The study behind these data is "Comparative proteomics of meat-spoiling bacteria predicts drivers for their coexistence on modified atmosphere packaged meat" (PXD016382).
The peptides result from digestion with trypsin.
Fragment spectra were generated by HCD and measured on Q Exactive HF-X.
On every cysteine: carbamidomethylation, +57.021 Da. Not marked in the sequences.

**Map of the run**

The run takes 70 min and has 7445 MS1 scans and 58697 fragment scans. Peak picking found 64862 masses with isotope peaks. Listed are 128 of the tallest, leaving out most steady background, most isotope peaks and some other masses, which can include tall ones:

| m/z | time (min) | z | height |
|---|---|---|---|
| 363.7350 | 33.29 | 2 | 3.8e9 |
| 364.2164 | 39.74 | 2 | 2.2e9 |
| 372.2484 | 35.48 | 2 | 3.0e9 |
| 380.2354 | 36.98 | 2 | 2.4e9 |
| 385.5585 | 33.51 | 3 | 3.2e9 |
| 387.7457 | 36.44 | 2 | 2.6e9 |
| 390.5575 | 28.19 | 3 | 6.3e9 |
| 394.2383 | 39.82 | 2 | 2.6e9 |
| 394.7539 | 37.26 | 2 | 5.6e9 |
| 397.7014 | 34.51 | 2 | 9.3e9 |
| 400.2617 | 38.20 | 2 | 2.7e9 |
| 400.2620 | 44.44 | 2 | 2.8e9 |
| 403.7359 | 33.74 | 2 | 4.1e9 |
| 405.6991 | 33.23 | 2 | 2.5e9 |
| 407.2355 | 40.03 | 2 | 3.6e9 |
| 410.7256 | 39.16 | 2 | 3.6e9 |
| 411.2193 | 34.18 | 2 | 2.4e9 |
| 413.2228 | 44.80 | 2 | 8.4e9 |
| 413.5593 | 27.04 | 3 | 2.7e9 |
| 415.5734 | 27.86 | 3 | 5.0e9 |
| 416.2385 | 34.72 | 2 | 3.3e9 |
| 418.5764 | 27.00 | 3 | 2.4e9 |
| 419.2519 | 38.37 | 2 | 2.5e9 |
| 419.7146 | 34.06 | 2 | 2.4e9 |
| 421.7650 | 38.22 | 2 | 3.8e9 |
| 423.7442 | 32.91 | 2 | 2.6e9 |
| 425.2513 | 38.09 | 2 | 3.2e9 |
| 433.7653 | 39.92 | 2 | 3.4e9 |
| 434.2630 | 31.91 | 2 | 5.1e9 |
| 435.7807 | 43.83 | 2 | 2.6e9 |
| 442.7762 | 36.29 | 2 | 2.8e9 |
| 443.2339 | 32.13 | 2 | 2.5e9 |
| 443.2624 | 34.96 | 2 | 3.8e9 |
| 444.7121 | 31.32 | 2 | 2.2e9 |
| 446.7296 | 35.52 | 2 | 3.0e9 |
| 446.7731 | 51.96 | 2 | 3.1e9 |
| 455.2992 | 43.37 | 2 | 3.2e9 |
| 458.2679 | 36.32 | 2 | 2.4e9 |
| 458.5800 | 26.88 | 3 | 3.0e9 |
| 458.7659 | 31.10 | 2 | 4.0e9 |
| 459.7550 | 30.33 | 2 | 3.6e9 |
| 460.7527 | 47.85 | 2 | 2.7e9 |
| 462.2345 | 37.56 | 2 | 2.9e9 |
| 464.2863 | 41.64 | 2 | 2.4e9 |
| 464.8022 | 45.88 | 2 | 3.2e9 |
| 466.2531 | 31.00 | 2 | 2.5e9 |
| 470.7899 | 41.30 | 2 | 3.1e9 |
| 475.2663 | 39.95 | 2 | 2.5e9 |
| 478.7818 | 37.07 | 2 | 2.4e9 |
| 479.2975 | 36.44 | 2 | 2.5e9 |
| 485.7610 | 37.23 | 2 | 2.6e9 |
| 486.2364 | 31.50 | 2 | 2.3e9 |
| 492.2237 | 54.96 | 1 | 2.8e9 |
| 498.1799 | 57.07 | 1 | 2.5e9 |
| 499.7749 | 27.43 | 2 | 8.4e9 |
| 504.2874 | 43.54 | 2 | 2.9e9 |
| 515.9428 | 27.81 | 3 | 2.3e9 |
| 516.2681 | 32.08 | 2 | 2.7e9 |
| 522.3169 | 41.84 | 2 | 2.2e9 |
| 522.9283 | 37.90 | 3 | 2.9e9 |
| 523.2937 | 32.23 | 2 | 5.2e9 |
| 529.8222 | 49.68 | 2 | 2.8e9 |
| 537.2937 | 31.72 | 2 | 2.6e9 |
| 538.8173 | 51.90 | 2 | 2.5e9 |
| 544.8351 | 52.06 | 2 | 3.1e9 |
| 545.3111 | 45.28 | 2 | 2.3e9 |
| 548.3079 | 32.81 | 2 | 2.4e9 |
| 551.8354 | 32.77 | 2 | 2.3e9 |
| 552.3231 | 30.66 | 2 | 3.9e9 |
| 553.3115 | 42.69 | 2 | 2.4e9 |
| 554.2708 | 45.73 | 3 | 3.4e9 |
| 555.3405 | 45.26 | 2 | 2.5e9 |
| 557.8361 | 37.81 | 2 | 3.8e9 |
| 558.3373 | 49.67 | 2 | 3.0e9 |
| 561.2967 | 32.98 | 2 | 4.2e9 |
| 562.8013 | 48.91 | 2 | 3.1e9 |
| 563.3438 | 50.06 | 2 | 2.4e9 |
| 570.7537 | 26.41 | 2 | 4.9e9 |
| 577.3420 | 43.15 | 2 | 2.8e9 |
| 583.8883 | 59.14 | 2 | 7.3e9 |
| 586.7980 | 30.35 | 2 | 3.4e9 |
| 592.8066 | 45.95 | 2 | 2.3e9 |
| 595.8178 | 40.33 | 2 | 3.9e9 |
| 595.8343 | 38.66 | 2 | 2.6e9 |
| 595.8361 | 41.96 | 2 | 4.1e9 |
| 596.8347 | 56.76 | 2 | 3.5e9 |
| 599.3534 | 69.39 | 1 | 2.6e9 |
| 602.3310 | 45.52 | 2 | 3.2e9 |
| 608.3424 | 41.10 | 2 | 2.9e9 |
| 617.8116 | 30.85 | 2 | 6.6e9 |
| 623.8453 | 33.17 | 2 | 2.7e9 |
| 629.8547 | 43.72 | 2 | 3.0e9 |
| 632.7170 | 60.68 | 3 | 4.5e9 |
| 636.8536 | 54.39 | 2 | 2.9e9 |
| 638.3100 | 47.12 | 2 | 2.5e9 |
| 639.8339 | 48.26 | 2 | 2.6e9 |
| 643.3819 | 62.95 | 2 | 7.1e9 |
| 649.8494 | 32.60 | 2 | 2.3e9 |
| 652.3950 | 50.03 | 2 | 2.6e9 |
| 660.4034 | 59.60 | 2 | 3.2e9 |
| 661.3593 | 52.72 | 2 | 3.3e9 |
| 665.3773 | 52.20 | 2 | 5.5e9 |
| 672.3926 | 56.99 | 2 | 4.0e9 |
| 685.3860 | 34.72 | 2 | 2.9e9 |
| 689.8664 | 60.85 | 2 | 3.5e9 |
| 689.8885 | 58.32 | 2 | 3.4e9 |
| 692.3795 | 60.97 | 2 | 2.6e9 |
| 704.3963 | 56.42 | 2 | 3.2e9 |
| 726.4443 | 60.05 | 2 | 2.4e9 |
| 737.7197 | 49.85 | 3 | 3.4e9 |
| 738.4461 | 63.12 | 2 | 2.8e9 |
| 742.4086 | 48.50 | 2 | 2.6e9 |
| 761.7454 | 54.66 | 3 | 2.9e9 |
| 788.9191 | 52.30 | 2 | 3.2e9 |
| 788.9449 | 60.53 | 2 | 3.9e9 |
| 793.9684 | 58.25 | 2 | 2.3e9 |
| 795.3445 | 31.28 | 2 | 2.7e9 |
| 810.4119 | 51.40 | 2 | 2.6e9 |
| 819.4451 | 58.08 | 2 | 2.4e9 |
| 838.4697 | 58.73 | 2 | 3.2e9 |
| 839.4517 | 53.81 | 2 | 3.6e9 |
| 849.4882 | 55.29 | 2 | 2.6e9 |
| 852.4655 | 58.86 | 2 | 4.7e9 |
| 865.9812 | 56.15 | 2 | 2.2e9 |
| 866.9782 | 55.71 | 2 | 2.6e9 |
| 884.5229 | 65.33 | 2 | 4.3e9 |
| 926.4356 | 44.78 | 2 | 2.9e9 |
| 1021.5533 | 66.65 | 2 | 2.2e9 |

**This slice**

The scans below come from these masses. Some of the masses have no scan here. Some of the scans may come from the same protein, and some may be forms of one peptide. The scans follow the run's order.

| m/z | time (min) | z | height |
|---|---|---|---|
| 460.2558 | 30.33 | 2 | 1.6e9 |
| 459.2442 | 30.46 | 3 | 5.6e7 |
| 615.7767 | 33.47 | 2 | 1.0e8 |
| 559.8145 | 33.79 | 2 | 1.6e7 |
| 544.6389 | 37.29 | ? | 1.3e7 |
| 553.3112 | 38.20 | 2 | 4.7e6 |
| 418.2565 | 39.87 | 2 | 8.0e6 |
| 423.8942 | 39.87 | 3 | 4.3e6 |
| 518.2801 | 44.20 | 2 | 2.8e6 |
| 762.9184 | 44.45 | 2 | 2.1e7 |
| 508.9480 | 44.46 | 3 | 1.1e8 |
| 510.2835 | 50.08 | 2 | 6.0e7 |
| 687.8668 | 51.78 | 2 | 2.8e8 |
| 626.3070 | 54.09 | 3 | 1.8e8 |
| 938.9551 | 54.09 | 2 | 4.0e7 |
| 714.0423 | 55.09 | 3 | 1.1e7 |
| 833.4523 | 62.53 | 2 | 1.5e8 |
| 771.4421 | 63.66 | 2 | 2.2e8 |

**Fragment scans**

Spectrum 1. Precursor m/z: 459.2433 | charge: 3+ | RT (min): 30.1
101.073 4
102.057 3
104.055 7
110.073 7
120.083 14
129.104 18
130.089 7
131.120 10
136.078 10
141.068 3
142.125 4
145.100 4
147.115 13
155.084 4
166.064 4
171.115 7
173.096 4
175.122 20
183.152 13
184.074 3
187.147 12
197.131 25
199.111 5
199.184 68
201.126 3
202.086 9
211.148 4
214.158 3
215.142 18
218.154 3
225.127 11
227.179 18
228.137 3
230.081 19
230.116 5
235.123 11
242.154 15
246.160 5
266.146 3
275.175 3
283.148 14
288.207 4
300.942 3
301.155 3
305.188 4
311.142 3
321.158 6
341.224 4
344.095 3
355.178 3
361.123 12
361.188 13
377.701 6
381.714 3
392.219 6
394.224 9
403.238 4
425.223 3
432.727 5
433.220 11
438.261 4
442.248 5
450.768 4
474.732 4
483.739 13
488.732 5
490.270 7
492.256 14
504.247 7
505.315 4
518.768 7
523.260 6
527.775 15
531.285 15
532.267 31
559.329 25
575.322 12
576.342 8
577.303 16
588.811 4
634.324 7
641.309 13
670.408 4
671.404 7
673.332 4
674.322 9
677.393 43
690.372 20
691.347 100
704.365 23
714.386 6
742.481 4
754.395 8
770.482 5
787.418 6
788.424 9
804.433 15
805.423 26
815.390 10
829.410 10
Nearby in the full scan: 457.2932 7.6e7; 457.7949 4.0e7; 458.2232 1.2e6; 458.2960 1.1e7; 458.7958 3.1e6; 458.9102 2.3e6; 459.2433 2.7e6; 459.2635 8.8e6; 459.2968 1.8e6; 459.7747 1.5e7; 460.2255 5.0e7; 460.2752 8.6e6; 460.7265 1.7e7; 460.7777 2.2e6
Top candidate: GAAIGDSLANIMN[Deamidated]K (0.20); alternatively GAAIGDSLAN[Deamidated]IMNK (0.10); alternatively another sequence or form (0.70)
Positional isomers that this scan does not fully resolve.
From: Arginine--tRNA ligase (argS, A0A1D2LC11), if the peptide is right
Labelled peaks, assuming the first: y1 147.12 | y6 691.35 | y7 804.43 | y10++ 532.27 | y11++ 588.81 | y1-H2O 129.10 | y1-NH3 130.09 | y6-NH3 674.32 | y7-NH3 787.42 | y10-H2O++ 523.26 | a2 101.07 | Imm-M 104.06

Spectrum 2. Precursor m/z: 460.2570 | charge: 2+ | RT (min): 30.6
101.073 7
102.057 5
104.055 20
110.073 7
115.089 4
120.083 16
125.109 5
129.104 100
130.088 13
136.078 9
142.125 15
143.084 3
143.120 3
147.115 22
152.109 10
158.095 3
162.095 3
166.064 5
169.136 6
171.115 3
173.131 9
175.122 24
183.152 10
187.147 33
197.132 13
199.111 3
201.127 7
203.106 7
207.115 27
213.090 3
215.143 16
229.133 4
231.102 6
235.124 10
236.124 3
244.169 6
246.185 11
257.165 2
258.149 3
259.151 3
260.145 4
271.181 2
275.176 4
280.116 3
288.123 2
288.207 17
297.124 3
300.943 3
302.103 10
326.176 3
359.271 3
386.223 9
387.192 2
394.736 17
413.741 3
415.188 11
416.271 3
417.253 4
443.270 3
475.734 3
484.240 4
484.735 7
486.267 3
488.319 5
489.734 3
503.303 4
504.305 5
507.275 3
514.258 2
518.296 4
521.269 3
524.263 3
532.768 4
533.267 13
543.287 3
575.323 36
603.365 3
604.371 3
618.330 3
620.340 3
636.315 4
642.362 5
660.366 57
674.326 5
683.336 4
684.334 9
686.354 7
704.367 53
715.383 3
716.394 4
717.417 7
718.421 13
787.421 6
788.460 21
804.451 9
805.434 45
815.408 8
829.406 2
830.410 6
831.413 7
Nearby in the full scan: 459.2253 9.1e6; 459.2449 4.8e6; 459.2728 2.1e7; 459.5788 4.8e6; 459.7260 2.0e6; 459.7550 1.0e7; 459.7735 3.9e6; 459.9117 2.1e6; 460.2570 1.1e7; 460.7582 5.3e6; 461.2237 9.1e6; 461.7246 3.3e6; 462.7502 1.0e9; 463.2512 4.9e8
Top candidate: LTEGTELR via the M+1 peak (0.90)
From: Triosephosphate isomerase (tpiA, A0A1D2K0X9)
Labelled peaks: y1 175.12 | y2 288.21 | y3 417.25 | y4 518.30 | y5 575.32 | y6 704.37 | b2 215.14 | y1-NH3 158.10 | y2-NH3 271.18 | y6-H2O 686.35 | b2-H2O 197.13 | b3-H2O 326.18 | a2 187.15 | internal TEG 288.12 | Imm-E 102.06

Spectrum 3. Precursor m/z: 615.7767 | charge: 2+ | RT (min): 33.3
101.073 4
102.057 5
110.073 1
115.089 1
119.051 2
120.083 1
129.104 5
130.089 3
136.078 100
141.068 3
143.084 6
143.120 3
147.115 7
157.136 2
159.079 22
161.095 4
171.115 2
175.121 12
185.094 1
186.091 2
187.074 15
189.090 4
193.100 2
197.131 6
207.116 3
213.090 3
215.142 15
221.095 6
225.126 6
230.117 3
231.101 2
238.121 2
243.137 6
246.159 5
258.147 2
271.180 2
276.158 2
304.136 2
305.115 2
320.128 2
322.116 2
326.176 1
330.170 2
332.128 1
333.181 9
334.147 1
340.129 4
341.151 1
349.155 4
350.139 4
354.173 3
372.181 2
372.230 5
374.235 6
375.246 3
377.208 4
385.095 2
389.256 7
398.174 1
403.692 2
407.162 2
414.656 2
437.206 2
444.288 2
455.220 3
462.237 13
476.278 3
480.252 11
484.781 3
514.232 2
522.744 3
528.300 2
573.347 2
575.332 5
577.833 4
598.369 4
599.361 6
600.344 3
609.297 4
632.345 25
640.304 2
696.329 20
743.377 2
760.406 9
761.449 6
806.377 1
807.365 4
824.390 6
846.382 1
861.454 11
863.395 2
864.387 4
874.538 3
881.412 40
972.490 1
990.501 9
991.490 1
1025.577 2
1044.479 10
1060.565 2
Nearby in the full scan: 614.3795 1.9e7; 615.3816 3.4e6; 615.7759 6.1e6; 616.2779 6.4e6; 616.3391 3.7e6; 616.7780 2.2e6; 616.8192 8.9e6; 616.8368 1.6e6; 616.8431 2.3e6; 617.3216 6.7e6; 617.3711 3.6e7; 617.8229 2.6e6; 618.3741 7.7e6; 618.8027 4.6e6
Top candidate: DAYGQSEFGEK (0.99)
From: Arginine--tRNA ligase (argS, A0A1D2LC11)
Labelled peaks: y1 147.12 | y2 276.16 | y3 333.18 | y4 480.25 | y5 609.30 | y6 696.33 | y7 824.39 | y8 881.41 | y9 1044.48 | y9++ 522.74 | b2 187.07 | b3 350.14 | b4 407.16 | y1-H2O 129.10 | y1-NH3 130.09 | y2-H2O 258.15 | y4-H2O 462.24 | y7-H2O 806.38 | y7-NH3 807.37 | y7-H2O++ 403.69 | y8-H2O 863.40 | y8-NH3 864.39 | y9-NH3++ 514.23 | b3-H2O 332.13 | a2 159.08 | internal GQ 186.09 | internal YG-CO 193.10 | internal YG 221.10 | internal EFG 334.15 | internal YGQ 349.16 | Imm-Q 101.07 | Imm-E 102.06 | Imm-F 120.08 | Imm-Y 136.08

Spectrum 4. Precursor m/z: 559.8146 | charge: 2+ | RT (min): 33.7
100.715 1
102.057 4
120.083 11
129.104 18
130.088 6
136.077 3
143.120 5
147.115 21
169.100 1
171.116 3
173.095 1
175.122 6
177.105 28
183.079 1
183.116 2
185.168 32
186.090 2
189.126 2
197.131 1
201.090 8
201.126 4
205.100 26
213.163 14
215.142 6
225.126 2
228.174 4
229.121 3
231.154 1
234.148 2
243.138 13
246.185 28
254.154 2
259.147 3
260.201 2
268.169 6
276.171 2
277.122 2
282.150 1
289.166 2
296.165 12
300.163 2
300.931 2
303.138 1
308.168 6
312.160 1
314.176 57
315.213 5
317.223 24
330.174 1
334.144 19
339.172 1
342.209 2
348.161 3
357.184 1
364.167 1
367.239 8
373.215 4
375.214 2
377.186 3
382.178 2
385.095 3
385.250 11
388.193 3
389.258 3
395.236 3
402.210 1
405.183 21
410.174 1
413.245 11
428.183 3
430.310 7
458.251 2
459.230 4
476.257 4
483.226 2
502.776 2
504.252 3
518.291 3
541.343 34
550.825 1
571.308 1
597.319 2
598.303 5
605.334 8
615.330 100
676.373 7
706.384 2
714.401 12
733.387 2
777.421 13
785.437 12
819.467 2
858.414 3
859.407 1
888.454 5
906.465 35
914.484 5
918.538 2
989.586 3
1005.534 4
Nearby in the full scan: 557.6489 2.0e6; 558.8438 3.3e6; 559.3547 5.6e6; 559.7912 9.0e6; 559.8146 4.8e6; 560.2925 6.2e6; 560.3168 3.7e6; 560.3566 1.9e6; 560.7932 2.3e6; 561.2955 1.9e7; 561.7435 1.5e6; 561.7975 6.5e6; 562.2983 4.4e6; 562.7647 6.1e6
Top candidate: IVETASEITR (0.99)
From: Antitermination protein BlgG (CNY62_04790, A0A1D2KK67)
Labelled peaks: y1 175.12 | y2 276.17 | y3 389.26 | y5 605.33 | y6 676.37 | y7 777.42 | y8 906.47 | y9 1005.53 | b2 213.16 | b3 342.21 | y2-NH3 259.15 | y6-NH3++ 330.17 | y8-H2O 888.45 | a2 185.17 | Imm-E 102.06
Probable co-eluting peptide: GFEAVPTQNR, 2+, precursor 559.79. Ions: b2 205.10 | y2 289.17 | b3 334.14 | b4 405.18 | b5 504.25 | y5 615.33 | y6 714.40 | y7 785.44 | y8 914.48

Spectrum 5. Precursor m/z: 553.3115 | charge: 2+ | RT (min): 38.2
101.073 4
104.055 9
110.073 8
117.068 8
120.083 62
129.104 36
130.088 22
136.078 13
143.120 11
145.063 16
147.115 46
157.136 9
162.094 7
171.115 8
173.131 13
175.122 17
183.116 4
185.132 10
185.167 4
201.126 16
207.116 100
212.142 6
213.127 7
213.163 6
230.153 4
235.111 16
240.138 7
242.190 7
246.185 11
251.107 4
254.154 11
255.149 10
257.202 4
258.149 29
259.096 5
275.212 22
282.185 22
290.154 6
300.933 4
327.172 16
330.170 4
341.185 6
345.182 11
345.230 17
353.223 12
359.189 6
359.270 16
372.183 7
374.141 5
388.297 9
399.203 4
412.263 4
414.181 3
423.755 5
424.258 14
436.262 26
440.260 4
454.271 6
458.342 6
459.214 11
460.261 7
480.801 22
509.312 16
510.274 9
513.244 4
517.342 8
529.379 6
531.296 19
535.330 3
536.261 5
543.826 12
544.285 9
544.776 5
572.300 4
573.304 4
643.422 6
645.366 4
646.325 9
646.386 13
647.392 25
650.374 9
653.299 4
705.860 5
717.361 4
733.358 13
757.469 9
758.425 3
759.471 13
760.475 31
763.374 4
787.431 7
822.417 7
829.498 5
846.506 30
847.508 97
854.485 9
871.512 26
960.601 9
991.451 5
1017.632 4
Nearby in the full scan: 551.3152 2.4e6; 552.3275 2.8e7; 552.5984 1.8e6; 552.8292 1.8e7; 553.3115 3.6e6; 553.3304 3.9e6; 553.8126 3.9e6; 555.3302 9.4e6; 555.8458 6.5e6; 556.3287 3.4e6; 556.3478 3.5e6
Top candidate: SFNNNAVLVK (0.99)
From: Antitermination protein BlgG (CNY62_04790, A0A1D2KK67)
Labelled peaks: y1 147.12 | y2 246.19 | y3 359.27 | y4 458.34 | y5 529.38 | y6 643.42 | y7 757.47 | y8 871.51 | y8++ 436.26 | b2 235.11 | y1-H2O 129.10 | y1-NH3 130.09 | y8-NH3 854.49 | a2 207.12 | internal NNAV 399.20 | internal NNNA 414.18 | Imm-F 120.08

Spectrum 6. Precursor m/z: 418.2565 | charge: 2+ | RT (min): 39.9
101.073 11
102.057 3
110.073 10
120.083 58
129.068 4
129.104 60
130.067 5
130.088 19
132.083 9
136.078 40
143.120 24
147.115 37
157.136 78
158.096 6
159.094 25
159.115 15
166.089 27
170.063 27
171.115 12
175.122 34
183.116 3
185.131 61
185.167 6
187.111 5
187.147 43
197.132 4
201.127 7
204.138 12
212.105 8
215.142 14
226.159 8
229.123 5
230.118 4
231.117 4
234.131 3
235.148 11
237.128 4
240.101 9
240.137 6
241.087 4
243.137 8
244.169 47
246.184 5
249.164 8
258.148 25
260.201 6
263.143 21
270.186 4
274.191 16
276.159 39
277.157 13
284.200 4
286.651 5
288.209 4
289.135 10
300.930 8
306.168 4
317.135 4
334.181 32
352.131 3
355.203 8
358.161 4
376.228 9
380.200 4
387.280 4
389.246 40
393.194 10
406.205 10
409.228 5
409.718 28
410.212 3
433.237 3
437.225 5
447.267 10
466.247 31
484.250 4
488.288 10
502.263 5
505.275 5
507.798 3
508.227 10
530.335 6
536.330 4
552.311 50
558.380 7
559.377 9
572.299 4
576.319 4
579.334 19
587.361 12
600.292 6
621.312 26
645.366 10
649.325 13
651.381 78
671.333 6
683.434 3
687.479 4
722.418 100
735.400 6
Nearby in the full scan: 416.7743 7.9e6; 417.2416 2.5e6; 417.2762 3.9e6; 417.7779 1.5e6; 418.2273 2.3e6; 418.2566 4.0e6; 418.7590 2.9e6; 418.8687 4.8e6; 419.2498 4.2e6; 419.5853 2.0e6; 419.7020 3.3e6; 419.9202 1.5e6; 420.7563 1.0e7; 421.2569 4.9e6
Top candidate: IAVYLEK (0.99)
From: Antitermination protein BlgG (CNY62_04790, A0A1D2KK67)
Labelled peaks: y1 147.12 | y2 276.16 | y3 389.25 | y4 552.31 | y5 651.38 | y6 722.42 | b2 185.13 | b3 284.20 | b4 447.27 | y1-H2O 129.10 | y1-NH3 130.09 | y2-H2O 258.15 | a2 157.14 | internal AVY 334.18 | internal VYL 376.23 | internal YLE 406.21 | internal VYLE 505.28 | Imm-E 102.06 | Imm-Y 136.08

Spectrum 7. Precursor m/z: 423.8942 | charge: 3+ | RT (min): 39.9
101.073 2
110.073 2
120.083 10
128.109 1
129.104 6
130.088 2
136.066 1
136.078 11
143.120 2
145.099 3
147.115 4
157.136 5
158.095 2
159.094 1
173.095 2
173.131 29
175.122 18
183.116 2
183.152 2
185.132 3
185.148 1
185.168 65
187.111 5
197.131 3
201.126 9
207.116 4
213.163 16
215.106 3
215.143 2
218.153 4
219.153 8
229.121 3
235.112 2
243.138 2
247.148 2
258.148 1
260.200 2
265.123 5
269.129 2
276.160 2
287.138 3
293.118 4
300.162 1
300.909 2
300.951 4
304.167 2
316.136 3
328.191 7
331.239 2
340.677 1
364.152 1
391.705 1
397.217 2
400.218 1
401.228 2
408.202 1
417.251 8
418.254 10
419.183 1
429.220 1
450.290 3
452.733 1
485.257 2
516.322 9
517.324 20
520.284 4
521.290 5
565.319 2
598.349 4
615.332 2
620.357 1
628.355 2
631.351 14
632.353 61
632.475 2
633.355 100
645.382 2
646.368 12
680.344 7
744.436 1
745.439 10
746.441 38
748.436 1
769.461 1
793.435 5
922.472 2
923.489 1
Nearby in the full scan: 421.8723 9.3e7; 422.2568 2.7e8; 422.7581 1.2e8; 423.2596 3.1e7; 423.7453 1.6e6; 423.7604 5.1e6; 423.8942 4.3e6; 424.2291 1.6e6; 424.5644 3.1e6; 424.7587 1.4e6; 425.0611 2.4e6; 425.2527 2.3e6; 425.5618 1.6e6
Top candidate: no confident match

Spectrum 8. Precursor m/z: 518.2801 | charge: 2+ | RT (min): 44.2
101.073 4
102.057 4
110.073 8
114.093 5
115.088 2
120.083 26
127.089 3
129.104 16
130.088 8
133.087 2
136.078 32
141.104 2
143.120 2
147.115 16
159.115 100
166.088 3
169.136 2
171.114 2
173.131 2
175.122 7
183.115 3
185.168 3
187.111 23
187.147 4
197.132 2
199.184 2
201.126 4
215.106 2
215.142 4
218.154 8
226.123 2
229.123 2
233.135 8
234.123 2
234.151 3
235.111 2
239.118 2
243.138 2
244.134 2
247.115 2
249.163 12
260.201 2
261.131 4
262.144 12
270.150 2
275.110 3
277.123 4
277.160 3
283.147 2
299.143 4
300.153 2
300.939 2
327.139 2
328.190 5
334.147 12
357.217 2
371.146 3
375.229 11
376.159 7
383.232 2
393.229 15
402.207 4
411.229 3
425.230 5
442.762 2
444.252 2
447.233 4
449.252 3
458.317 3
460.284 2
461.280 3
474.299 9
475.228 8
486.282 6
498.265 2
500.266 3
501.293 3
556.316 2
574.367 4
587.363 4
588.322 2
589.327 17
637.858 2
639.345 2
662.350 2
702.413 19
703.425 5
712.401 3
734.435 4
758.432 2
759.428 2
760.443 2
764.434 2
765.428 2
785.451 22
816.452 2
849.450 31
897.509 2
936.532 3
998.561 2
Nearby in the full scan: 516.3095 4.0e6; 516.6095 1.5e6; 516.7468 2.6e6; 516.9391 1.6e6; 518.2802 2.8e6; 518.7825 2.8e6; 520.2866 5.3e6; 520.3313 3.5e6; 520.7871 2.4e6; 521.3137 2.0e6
Top candidate: SVM[Oxidation]IDVLDK (0.99)
From: tRNA (guanine-N(7)-)-methyltransferase (trmB, A0A1D2L712)
Labelled peaks: y1 147.12 | y2 262.14 | y3 375.23 | y4 474.30 | y5 589.33 | y6 702.41 | y7 849.45 | y7++ 425.23 | b2 187.11 | b3 334.15 | b4 447.23 | y1-H2O 129.10 | y1-NH3 130.09 | y2-H2O 244.13 | y3-H2O 357.22 | y7-CH4SO 785.45 | y7-CH4SO++ 393.23 | b3-CH4SO 270.15 | b4-CH4SO 383.23 | b5-CH4SO 498.27 | a2 159.12 | precursor-CH4SO++ 486.28 | internal ID-CO 201.13 | internal DV 215.11 | internal ID 229.12 | internal M[Oxidation]I-CO 233.14 | internal VM[Oxidation] 247.12 | internal M[Oxidation]I 261.13 | internal IDV 328.19 | internal M[Oxidation]ID 376.16 | internal VM[Oxidation]ID 475.23

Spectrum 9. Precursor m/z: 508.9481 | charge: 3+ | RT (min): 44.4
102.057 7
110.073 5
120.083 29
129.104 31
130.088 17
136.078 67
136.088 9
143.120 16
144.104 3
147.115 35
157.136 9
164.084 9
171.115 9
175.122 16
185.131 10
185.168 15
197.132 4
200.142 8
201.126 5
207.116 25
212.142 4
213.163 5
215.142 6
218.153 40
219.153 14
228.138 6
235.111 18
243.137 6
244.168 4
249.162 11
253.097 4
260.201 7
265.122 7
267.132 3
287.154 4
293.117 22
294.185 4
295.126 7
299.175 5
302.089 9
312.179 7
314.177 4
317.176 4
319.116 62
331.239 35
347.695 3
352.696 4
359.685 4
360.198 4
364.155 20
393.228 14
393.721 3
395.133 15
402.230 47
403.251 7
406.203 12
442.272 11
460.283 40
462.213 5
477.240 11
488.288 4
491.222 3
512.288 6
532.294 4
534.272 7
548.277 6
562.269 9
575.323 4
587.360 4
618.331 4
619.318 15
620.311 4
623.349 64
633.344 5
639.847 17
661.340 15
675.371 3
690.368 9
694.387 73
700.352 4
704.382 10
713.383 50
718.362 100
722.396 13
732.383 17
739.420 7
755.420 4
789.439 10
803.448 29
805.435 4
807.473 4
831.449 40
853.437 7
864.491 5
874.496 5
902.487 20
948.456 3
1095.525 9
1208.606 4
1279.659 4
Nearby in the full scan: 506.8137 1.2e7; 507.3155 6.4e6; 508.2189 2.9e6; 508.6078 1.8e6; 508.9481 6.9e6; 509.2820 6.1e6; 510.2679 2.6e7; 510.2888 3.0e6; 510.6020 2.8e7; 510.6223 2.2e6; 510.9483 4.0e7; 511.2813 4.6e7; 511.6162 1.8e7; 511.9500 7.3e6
Top candidate: VFREEGLAYELAK (0.99)
From: Arginine--tRNA ligase (argS, A0A1D2LC11)
Labelled peaks: y1 147.12 | y2 218.15 | y3 331.24 | y4 460.28 | y5 623.35 | y5++ 312.18 | y6 694.39 | y6++ 347.70 | y7 807.47 | y8 864.49 | y11++ 639.85 | y12++ 713.38 | b3 403.25 | b4 532.29 | b5 661.34 | b6 718.36 | b6++ 359.69 | b7 831.45 | b8 902.49 | y1-H2O 129.10 | y1-NH3 130.09 | y2-H2O 200.14 | y2-NH3 201.13 | y4-H2O 442.27 | y12-H2O++ 704.38 | b6-H2O 700.35 | a2 219.15 | a5 633.34 | a6 690.37 | a7 803.45 | a8 874.50 | internal GL-CO 143.12 | internal LA-CO 157.14 | internal GL 171.12 | internal LA 185.13 | internal AY-CO 207.12 | internal EL-CO 215.14 | internal AY 235.11 | internal EL 243.14 | internal YE-CO 265.12 | internal YE 293.12 | internal ELA 314.18 | internal AYE 364.16 | internal YEL 406.20 | internal LAYE 477.24 | internal FREE 562.27 | Imm-E 102.06 | Imm-F 120.08 | Imm-Y 136.08

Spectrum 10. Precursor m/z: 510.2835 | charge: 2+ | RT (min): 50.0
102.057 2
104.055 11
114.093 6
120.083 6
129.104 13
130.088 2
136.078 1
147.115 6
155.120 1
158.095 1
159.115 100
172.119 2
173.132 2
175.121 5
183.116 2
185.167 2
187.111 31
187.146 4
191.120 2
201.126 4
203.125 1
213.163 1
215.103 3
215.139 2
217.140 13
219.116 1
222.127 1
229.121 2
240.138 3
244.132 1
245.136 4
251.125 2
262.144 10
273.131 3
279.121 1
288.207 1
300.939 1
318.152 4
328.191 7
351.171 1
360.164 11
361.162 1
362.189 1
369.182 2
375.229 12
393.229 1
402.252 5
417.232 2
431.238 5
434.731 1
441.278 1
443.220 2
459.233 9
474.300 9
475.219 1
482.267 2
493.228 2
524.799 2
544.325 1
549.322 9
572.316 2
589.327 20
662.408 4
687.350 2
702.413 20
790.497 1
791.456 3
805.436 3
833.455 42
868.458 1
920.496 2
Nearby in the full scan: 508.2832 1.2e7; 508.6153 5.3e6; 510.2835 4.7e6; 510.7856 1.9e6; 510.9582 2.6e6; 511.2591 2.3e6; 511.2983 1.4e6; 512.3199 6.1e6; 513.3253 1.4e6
Compared with scan 8, the neutral mass is about 15.99 Da lighter. Shared peaks include that scan's b2, y1, y2, y3, y4, y5 and y6. Shifted by that mass, divided by the ion's charge: that scan's b3 to 318.15, b4 to 431.24, y7 to 833.46, y7++ to 417.23.
Top candidate: SVMIDVLDK (0.99)
From: tRNA (guanine-N(7)-)-methyltransferase (trmB, A0A1D2L712)
Labelled peaks: y1 147.12 | y2 262.14 | y3 375.23 | y4 474.30 | y5 589.33 | y6 702.41 | y7 833.46 | y7++ 417.23 | b2 187.11 | b3 318.15 | b4 431.24 | y1-H2O 129.10 | y1-NH3 130.09 | y2-H2O 244.13 | a2 159.12 | internal VL-CO 185.17 | internal ID-CO 201.13 | internal VL 213.16 | internal MI-CO 217.14 | internal ID 229.12 | internal MI 245.14 | internal IDV 328.19 | internal MID 360.16 | internal IDVL 441.28 | internal DVLD 443.22 | internal VMID 459.23 | Imm-M 104.06

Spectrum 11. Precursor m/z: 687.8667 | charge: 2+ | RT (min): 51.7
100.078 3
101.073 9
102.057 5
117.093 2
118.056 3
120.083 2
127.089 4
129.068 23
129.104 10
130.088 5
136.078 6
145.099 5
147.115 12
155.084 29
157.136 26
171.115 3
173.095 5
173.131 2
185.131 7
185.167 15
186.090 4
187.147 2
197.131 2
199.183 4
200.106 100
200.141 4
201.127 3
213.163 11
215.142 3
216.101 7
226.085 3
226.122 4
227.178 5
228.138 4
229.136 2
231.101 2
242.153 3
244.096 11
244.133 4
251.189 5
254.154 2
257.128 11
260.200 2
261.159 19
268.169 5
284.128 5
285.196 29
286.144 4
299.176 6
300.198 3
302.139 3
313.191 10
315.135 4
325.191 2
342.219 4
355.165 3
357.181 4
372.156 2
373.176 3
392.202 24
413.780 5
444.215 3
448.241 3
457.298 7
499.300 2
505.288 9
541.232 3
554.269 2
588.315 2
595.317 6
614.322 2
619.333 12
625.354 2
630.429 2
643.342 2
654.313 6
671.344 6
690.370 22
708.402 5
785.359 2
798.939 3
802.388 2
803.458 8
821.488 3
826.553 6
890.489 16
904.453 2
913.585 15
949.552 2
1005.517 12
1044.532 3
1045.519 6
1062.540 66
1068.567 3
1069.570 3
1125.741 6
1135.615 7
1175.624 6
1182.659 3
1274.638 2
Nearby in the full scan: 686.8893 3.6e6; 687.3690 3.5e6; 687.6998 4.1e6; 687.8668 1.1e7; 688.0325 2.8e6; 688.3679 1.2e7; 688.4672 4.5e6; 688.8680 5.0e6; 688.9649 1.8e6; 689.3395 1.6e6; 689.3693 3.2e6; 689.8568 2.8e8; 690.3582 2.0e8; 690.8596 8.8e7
Top candidate: GAAIGDSLANIMNK (0.99)
From: Arginine--tRNA ligase (argS, A0A1D2LC11)
Labelled peaks: y1 147.12 | y2 261.16 | y3 392.20 | y4 505.29 | y5 619.33 | y6 690.37 | y7 803.46 | y8 890.49 | y9 1005.52 | y10 1062.54 | y11 1175.62 | y11++ 588.32 | b2 129.07 | b3 200.11 | b4 313.19 | y1-H2O 129.10 | y1-NH3 130.09 | y2-NH3 244.13 | y10-H2O 1044.53 | y10-NH3 1045.52 | b7-H2O 554.27 | a2 101.07 | a4 285.20 | internal AI-CO 157.14 | internal IG 171.12 | internal SL-CO 173.13 | internal AI 185.13 | internal AN 186.09 | internal NI-CO 200.14 | internal SL 201.13 | internal NI 228.14 | internal AIG 242.15 | internal IGD 286.14 | internal LAN 299.18 | internal AIGD 357.18 | internal IGDS 373.18

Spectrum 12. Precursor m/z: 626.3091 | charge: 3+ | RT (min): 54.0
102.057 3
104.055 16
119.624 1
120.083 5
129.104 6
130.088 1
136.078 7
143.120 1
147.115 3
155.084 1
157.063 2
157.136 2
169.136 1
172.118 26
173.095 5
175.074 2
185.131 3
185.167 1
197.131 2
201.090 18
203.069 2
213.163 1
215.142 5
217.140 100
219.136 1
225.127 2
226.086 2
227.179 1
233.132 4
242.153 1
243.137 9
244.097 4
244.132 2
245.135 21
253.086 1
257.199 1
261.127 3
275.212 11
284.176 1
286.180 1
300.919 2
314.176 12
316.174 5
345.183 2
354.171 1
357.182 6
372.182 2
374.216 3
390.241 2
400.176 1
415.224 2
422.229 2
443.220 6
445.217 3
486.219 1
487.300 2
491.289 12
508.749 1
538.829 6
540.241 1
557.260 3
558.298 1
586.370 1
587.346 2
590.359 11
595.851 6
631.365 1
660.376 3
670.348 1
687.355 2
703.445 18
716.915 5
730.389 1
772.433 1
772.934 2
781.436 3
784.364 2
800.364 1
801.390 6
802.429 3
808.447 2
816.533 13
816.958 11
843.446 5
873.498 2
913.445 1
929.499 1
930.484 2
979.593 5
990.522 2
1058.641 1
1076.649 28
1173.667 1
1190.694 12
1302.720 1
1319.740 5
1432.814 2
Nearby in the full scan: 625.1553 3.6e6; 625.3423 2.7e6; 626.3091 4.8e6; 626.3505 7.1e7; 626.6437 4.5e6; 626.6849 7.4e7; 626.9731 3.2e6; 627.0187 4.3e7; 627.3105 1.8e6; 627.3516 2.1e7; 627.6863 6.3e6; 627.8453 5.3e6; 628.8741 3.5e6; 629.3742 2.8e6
Top candidate: SDGSYTYLFPDIAYHK (0.90)
From: Arginine--tRNA ligase (argS, A0A1D2LC11)
Labelled peaks: y1 147.12 | y2 284.18 | y5 631.37 | y7 843.45 | y7++ 422.23 | y8 990.52 | b2 203.07 | y1-H2O 129.10 | y1-NH3 130.09 | a2 175.07 | Imm-F 120.08 | Imm-Y 136.08

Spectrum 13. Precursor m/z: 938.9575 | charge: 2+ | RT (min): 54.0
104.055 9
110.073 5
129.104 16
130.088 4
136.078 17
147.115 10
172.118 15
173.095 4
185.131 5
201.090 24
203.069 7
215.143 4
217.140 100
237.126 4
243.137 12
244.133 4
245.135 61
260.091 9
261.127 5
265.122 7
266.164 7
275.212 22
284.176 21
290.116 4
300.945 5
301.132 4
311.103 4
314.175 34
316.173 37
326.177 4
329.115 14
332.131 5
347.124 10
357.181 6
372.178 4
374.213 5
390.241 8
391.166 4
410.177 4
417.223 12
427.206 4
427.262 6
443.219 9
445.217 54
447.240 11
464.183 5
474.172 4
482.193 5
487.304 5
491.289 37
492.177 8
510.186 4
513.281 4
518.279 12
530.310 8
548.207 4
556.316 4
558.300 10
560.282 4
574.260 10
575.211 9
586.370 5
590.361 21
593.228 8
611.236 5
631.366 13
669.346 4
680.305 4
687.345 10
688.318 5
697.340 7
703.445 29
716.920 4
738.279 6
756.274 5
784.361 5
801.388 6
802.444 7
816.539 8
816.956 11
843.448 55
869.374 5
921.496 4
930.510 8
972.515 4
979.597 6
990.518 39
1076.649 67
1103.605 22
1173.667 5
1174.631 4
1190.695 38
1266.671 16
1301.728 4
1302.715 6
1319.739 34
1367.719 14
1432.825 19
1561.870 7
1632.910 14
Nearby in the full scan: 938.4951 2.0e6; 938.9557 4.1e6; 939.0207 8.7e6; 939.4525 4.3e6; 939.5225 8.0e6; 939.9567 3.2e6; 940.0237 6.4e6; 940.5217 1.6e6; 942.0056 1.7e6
Same neutral mass as scan 12, at another charge and at about the same time. The peaks in common include that scan's b2, y1, y2, y5, y7 and y8.
Top candidate: SDGSYTYLFPDIAYHK (0.99)
From: Arginine--tRNA ligase (argS, A0A1D2LC11)
Labelled peaks: y1 147.12 | y2 284.18 | y3 447.24 | y4 518.28 | y5 631.37 | y7 843.45 | y8 990.52 | y9 1103.61 | y10 1266.67 | y11 1367.72 | b2 203.07 | b3 260.09 | b4 347.12 | b5 510.19 | b6 611.24 | y1-H2O 129.10 | y1-NH3 130.09 | y2-H2O 266.16 | y8-H2O 972.52 | b4-H2O 329.12 | b5-H2O 492.18 | b6-H2O 593.23 | b8-H2O 869.37 | a5 482.19 | internal PDI 326.18 | internal PDIAY 560.28 | internal PDIAYH 697.34 | Imm-H 110.07 | Imm-Y 136.08
Probable co-eluting peptide: MIAELENPYILVTDKK, 2+, precursor 939.02. Ions: b2 245.14 | y2 275.21 | b3 316.17 | y3 390.24 | b4 445.22 | y4 491.29 | b5 558.30 | y5 590.36 | b6 687.35 | y6 703.45 | b7 801.39 | y8 979.60 | y9 1076.65 | y10 1190.70 | y11 1319.74 | y12 1432.83 | y13 1561.87 | y14 1632.91

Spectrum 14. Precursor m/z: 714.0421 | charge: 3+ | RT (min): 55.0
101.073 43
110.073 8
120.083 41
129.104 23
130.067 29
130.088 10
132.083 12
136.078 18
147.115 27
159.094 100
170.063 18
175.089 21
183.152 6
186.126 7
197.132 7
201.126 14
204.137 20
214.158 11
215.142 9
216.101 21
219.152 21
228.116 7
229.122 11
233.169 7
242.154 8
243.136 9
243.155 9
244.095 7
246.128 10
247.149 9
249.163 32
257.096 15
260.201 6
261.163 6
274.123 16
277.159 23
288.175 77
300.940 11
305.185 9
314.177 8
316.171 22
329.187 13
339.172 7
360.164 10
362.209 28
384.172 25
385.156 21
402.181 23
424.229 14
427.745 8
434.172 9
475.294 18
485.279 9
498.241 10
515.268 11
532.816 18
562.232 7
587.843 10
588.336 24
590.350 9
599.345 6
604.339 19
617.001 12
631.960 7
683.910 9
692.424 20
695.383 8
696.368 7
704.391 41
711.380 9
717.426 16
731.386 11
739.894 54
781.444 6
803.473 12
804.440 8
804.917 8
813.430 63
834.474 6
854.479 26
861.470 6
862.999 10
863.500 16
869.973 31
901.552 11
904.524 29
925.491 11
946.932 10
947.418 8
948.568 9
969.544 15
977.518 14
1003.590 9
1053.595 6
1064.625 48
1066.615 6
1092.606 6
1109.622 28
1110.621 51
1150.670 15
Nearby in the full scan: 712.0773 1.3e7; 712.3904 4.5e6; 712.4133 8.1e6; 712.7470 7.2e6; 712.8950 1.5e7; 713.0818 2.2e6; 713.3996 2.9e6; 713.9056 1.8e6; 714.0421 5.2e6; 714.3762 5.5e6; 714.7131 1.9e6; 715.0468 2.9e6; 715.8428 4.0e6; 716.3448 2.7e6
Top candidate: WSQLFGNDQPIHIEIGTGK (0.99)
From: tRNA (guanine-N(7)-)-methyltransferase (trmB, A0A1D2L712)
Labelled peaks: y1 147.12 | y2 204.14 | y3 305.19 | y4 362.21 | y5 475.29 | y6 604.34 | y7 717.43 | y8 854.48 | y8++ 427.75 | y10 1064.63 | y10++ 532.82 | y13++ 711.38 | y14++ 739.89 | y15++ 813.43 | y16++ 869.97 | y18++ 977.52 | b2 274.12 | b3 402.18 | b4 515.27 | y1-H2O 129.10 | y1-NH3 130.09 | y2-H2O 186.13 | y11-H2O++ 587.84 | y11-NH3++ 588.34 | y14-NH3++ 731.39 | y15-NH3++ 804.92 | y17-NH3++ 925.49 | b3-H2O 384.17 | b3-NH3 385.16 | b4-NH3 498.24 | a2 246.13 | internal QL-CO 214.16 | internal IE-CO 215.14 | internal SQ 216.10 | internal LF-CO 233.17 | internal QL 242.15 | internal IE 243.14 | internal DQ 244.10 | internal LF 261.16 | internal SQL 329.19 | internal FGND 434.17 | Imm-Q 101.07 | Imm-H 110.07 | Imm-F 120.08 | Imm-W 159.09

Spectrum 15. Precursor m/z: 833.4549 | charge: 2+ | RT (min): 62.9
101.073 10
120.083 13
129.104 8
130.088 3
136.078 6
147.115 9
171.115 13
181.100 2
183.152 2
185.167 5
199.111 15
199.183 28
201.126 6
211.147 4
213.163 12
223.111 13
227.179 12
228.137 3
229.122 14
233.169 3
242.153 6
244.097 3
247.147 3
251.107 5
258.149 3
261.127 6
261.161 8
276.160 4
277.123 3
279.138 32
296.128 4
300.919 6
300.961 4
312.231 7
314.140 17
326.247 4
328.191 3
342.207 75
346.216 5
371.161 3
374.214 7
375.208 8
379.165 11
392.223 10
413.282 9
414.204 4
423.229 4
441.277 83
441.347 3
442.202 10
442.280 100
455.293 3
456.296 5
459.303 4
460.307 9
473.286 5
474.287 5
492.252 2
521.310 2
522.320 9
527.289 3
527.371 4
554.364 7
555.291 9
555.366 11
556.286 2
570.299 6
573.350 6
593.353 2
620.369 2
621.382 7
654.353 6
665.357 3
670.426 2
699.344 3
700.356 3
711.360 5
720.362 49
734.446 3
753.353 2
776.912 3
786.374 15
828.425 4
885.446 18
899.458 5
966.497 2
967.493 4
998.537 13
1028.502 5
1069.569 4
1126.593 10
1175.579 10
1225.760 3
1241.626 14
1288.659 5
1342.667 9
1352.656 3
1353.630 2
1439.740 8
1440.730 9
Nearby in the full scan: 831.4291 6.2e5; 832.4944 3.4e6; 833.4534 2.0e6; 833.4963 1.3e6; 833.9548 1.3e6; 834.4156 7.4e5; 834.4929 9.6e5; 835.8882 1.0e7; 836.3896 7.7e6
Top candidate: LLPTDGALVSEFFEK (0.99)
From: tRNA (guanine-N(7)-)-methyltransferase (trmB, A0A1D2L712)
Labelled peaks: y1 147.12 | y2 276.16 | y3 423.23 | y4 570.30 | y5 699.34 | y6 786.37 | y7 885.45 | y8 998.54 | y9 1069.57 | y10 1126.59 | y11 1241.63 | y12 1342.67 | y13 1439.74 | y13++ 720.36 | y14++ 776.91 | b2 227.18 | y1-H2O 129.10 | y1-NH3 130.09 | y2-H2O 258.15 | y10-NH3++ 555.29 | y13-H2O++ 711.36 | a2 199.18 | internal GAL 242.15 | internal DGA 244.10 | internal PTD-H2O 296.13 | internal PTD 314.14 | internal PTDG 371.16 | internal PTDGA 442.20 | Imm-F 120.08

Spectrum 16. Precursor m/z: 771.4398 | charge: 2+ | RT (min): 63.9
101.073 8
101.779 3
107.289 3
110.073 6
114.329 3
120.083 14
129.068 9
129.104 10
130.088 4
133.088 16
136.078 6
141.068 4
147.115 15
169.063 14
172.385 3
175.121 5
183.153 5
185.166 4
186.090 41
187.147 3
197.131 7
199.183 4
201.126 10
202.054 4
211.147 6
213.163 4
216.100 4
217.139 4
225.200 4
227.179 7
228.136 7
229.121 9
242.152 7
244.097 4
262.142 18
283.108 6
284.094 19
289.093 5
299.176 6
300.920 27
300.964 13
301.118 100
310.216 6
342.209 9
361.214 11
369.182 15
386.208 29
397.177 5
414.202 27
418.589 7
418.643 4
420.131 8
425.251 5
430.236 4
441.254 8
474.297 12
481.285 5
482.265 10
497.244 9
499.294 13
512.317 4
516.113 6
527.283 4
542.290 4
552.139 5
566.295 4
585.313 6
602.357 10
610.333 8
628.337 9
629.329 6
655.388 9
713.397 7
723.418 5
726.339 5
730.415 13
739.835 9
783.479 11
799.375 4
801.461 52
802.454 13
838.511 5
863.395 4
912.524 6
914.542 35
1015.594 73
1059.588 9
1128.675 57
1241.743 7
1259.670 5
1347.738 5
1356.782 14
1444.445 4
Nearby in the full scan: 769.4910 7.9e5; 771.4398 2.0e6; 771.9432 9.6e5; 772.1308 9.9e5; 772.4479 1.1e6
Top candidate: GQDILTLAQQLVDK (0.99)
From: Arginine--tRNA ligase (argS, A0A1D2LC11)
Labelled peaks: y1 147.12 | y2 262.14 | y3 361.21 | y4 474.30 | y5 602.36 | y6 730.42 | y7 801.46 | y8 914.54 | y9 1015.59 | y10 1128.68 | y11 1241.74 | y12 1356.78 | b2 186.09 | b3 301.12 | b4 414.20 | b5 527.28 | b6 628.34 | y1-H2O 129.10 | y1-NH3 130.09 | y6-NH3 713.40 | y9-H2O++ 499.29 | b2-NH3 169.06 | b3-H2O 283.11 | b3-NH3 284.09 | b4-NH3 397.18 | b6-H2O 610.33 | b7-H2O 723.42 | a4 386.21 | internal LV-CO 185.17 | internal IL-CO 199.18 | internal DI-CO 201.13 | internal LV 213.16 | internal QD-CO 216.10 | internal IL 227.18 | internal DI 229.12 | internal QL 242.15 | internal QD 244.10 | internal DIL 342.21 | internal LAQQ 441.25 | Imm-Q 101.07

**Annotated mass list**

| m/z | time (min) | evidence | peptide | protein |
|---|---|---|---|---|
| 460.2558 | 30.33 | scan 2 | LTEGTELR via the M+1 peak | tpiA |
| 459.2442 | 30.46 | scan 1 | GAAIGDSLANIMN[Deamidated]K (only a guess) | argS, if the peptide is right |
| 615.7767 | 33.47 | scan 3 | DAYGQSEFGEK | argS |
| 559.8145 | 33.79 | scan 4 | IVETASEITR | Antitermination protein BlgG (A0A1D2KK67) |
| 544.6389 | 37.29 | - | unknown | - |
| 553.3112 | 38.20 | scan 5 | SFNNNAVLVK | Antitermination protein BlgG (A0A1D2KK67) |
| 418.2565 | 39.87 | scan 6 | IAVYLEK | Antitermination protein BlgG (A0A1D2KK67) |
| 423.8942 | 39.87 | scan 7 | unknown | - |
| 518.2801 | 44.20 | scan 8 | SVM[Oxidation]IDVLDK | trmB |
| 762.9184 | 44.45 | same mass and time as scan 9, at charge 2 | VFREEGLAYELAK | argS |
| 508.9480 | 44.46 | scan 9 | VFREEGLAYELAK | argS |
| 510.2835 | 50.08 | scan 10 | SVMIDVLDK | trmB |
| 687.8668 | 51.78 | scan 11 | GAAIGDSLANIMNK | argS |
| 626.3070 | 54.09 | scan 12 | SDGSYTYLFPDIAYHK | argS |
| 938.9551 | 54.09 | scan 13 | SDGSYTYLFPDIAYHK | argS |
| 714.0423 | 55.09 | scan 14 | WSQLFGNDQPIHIEIGTGK | trmB |
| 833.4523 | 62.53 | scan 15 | LLPTDGALVSEFFEK | trmB |
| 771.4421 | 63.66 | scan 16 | GQDILTLAQQLVDK | argS |

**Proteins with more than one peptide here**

- Scans 3, 9, 11, 12, 13 and 16: 5 peptides of Arginine--tRNA ligase (argS, A0A1D2LC11). These scans cover residues 112-122, 145-158, 204-217, 234-246 and 311-326 of its 558 residues. Scan 1 may belong here too.
- Scans 4, 5 and 6: 3 peptides of Antitermination protein BlgG (CNY62_04790, A0A1D2KK67). These scans cover residues 6-15, 71-80 and 251-257 of its 284 residues.
- Scans 8, 10, 14 and 15: 3 peptides of tRNA (guanine-N(7)-)-methyltransferase (trmB, A0A1D2L712). These scans cover residues 31-49, 73-81 and 92-106 of its 212 residues.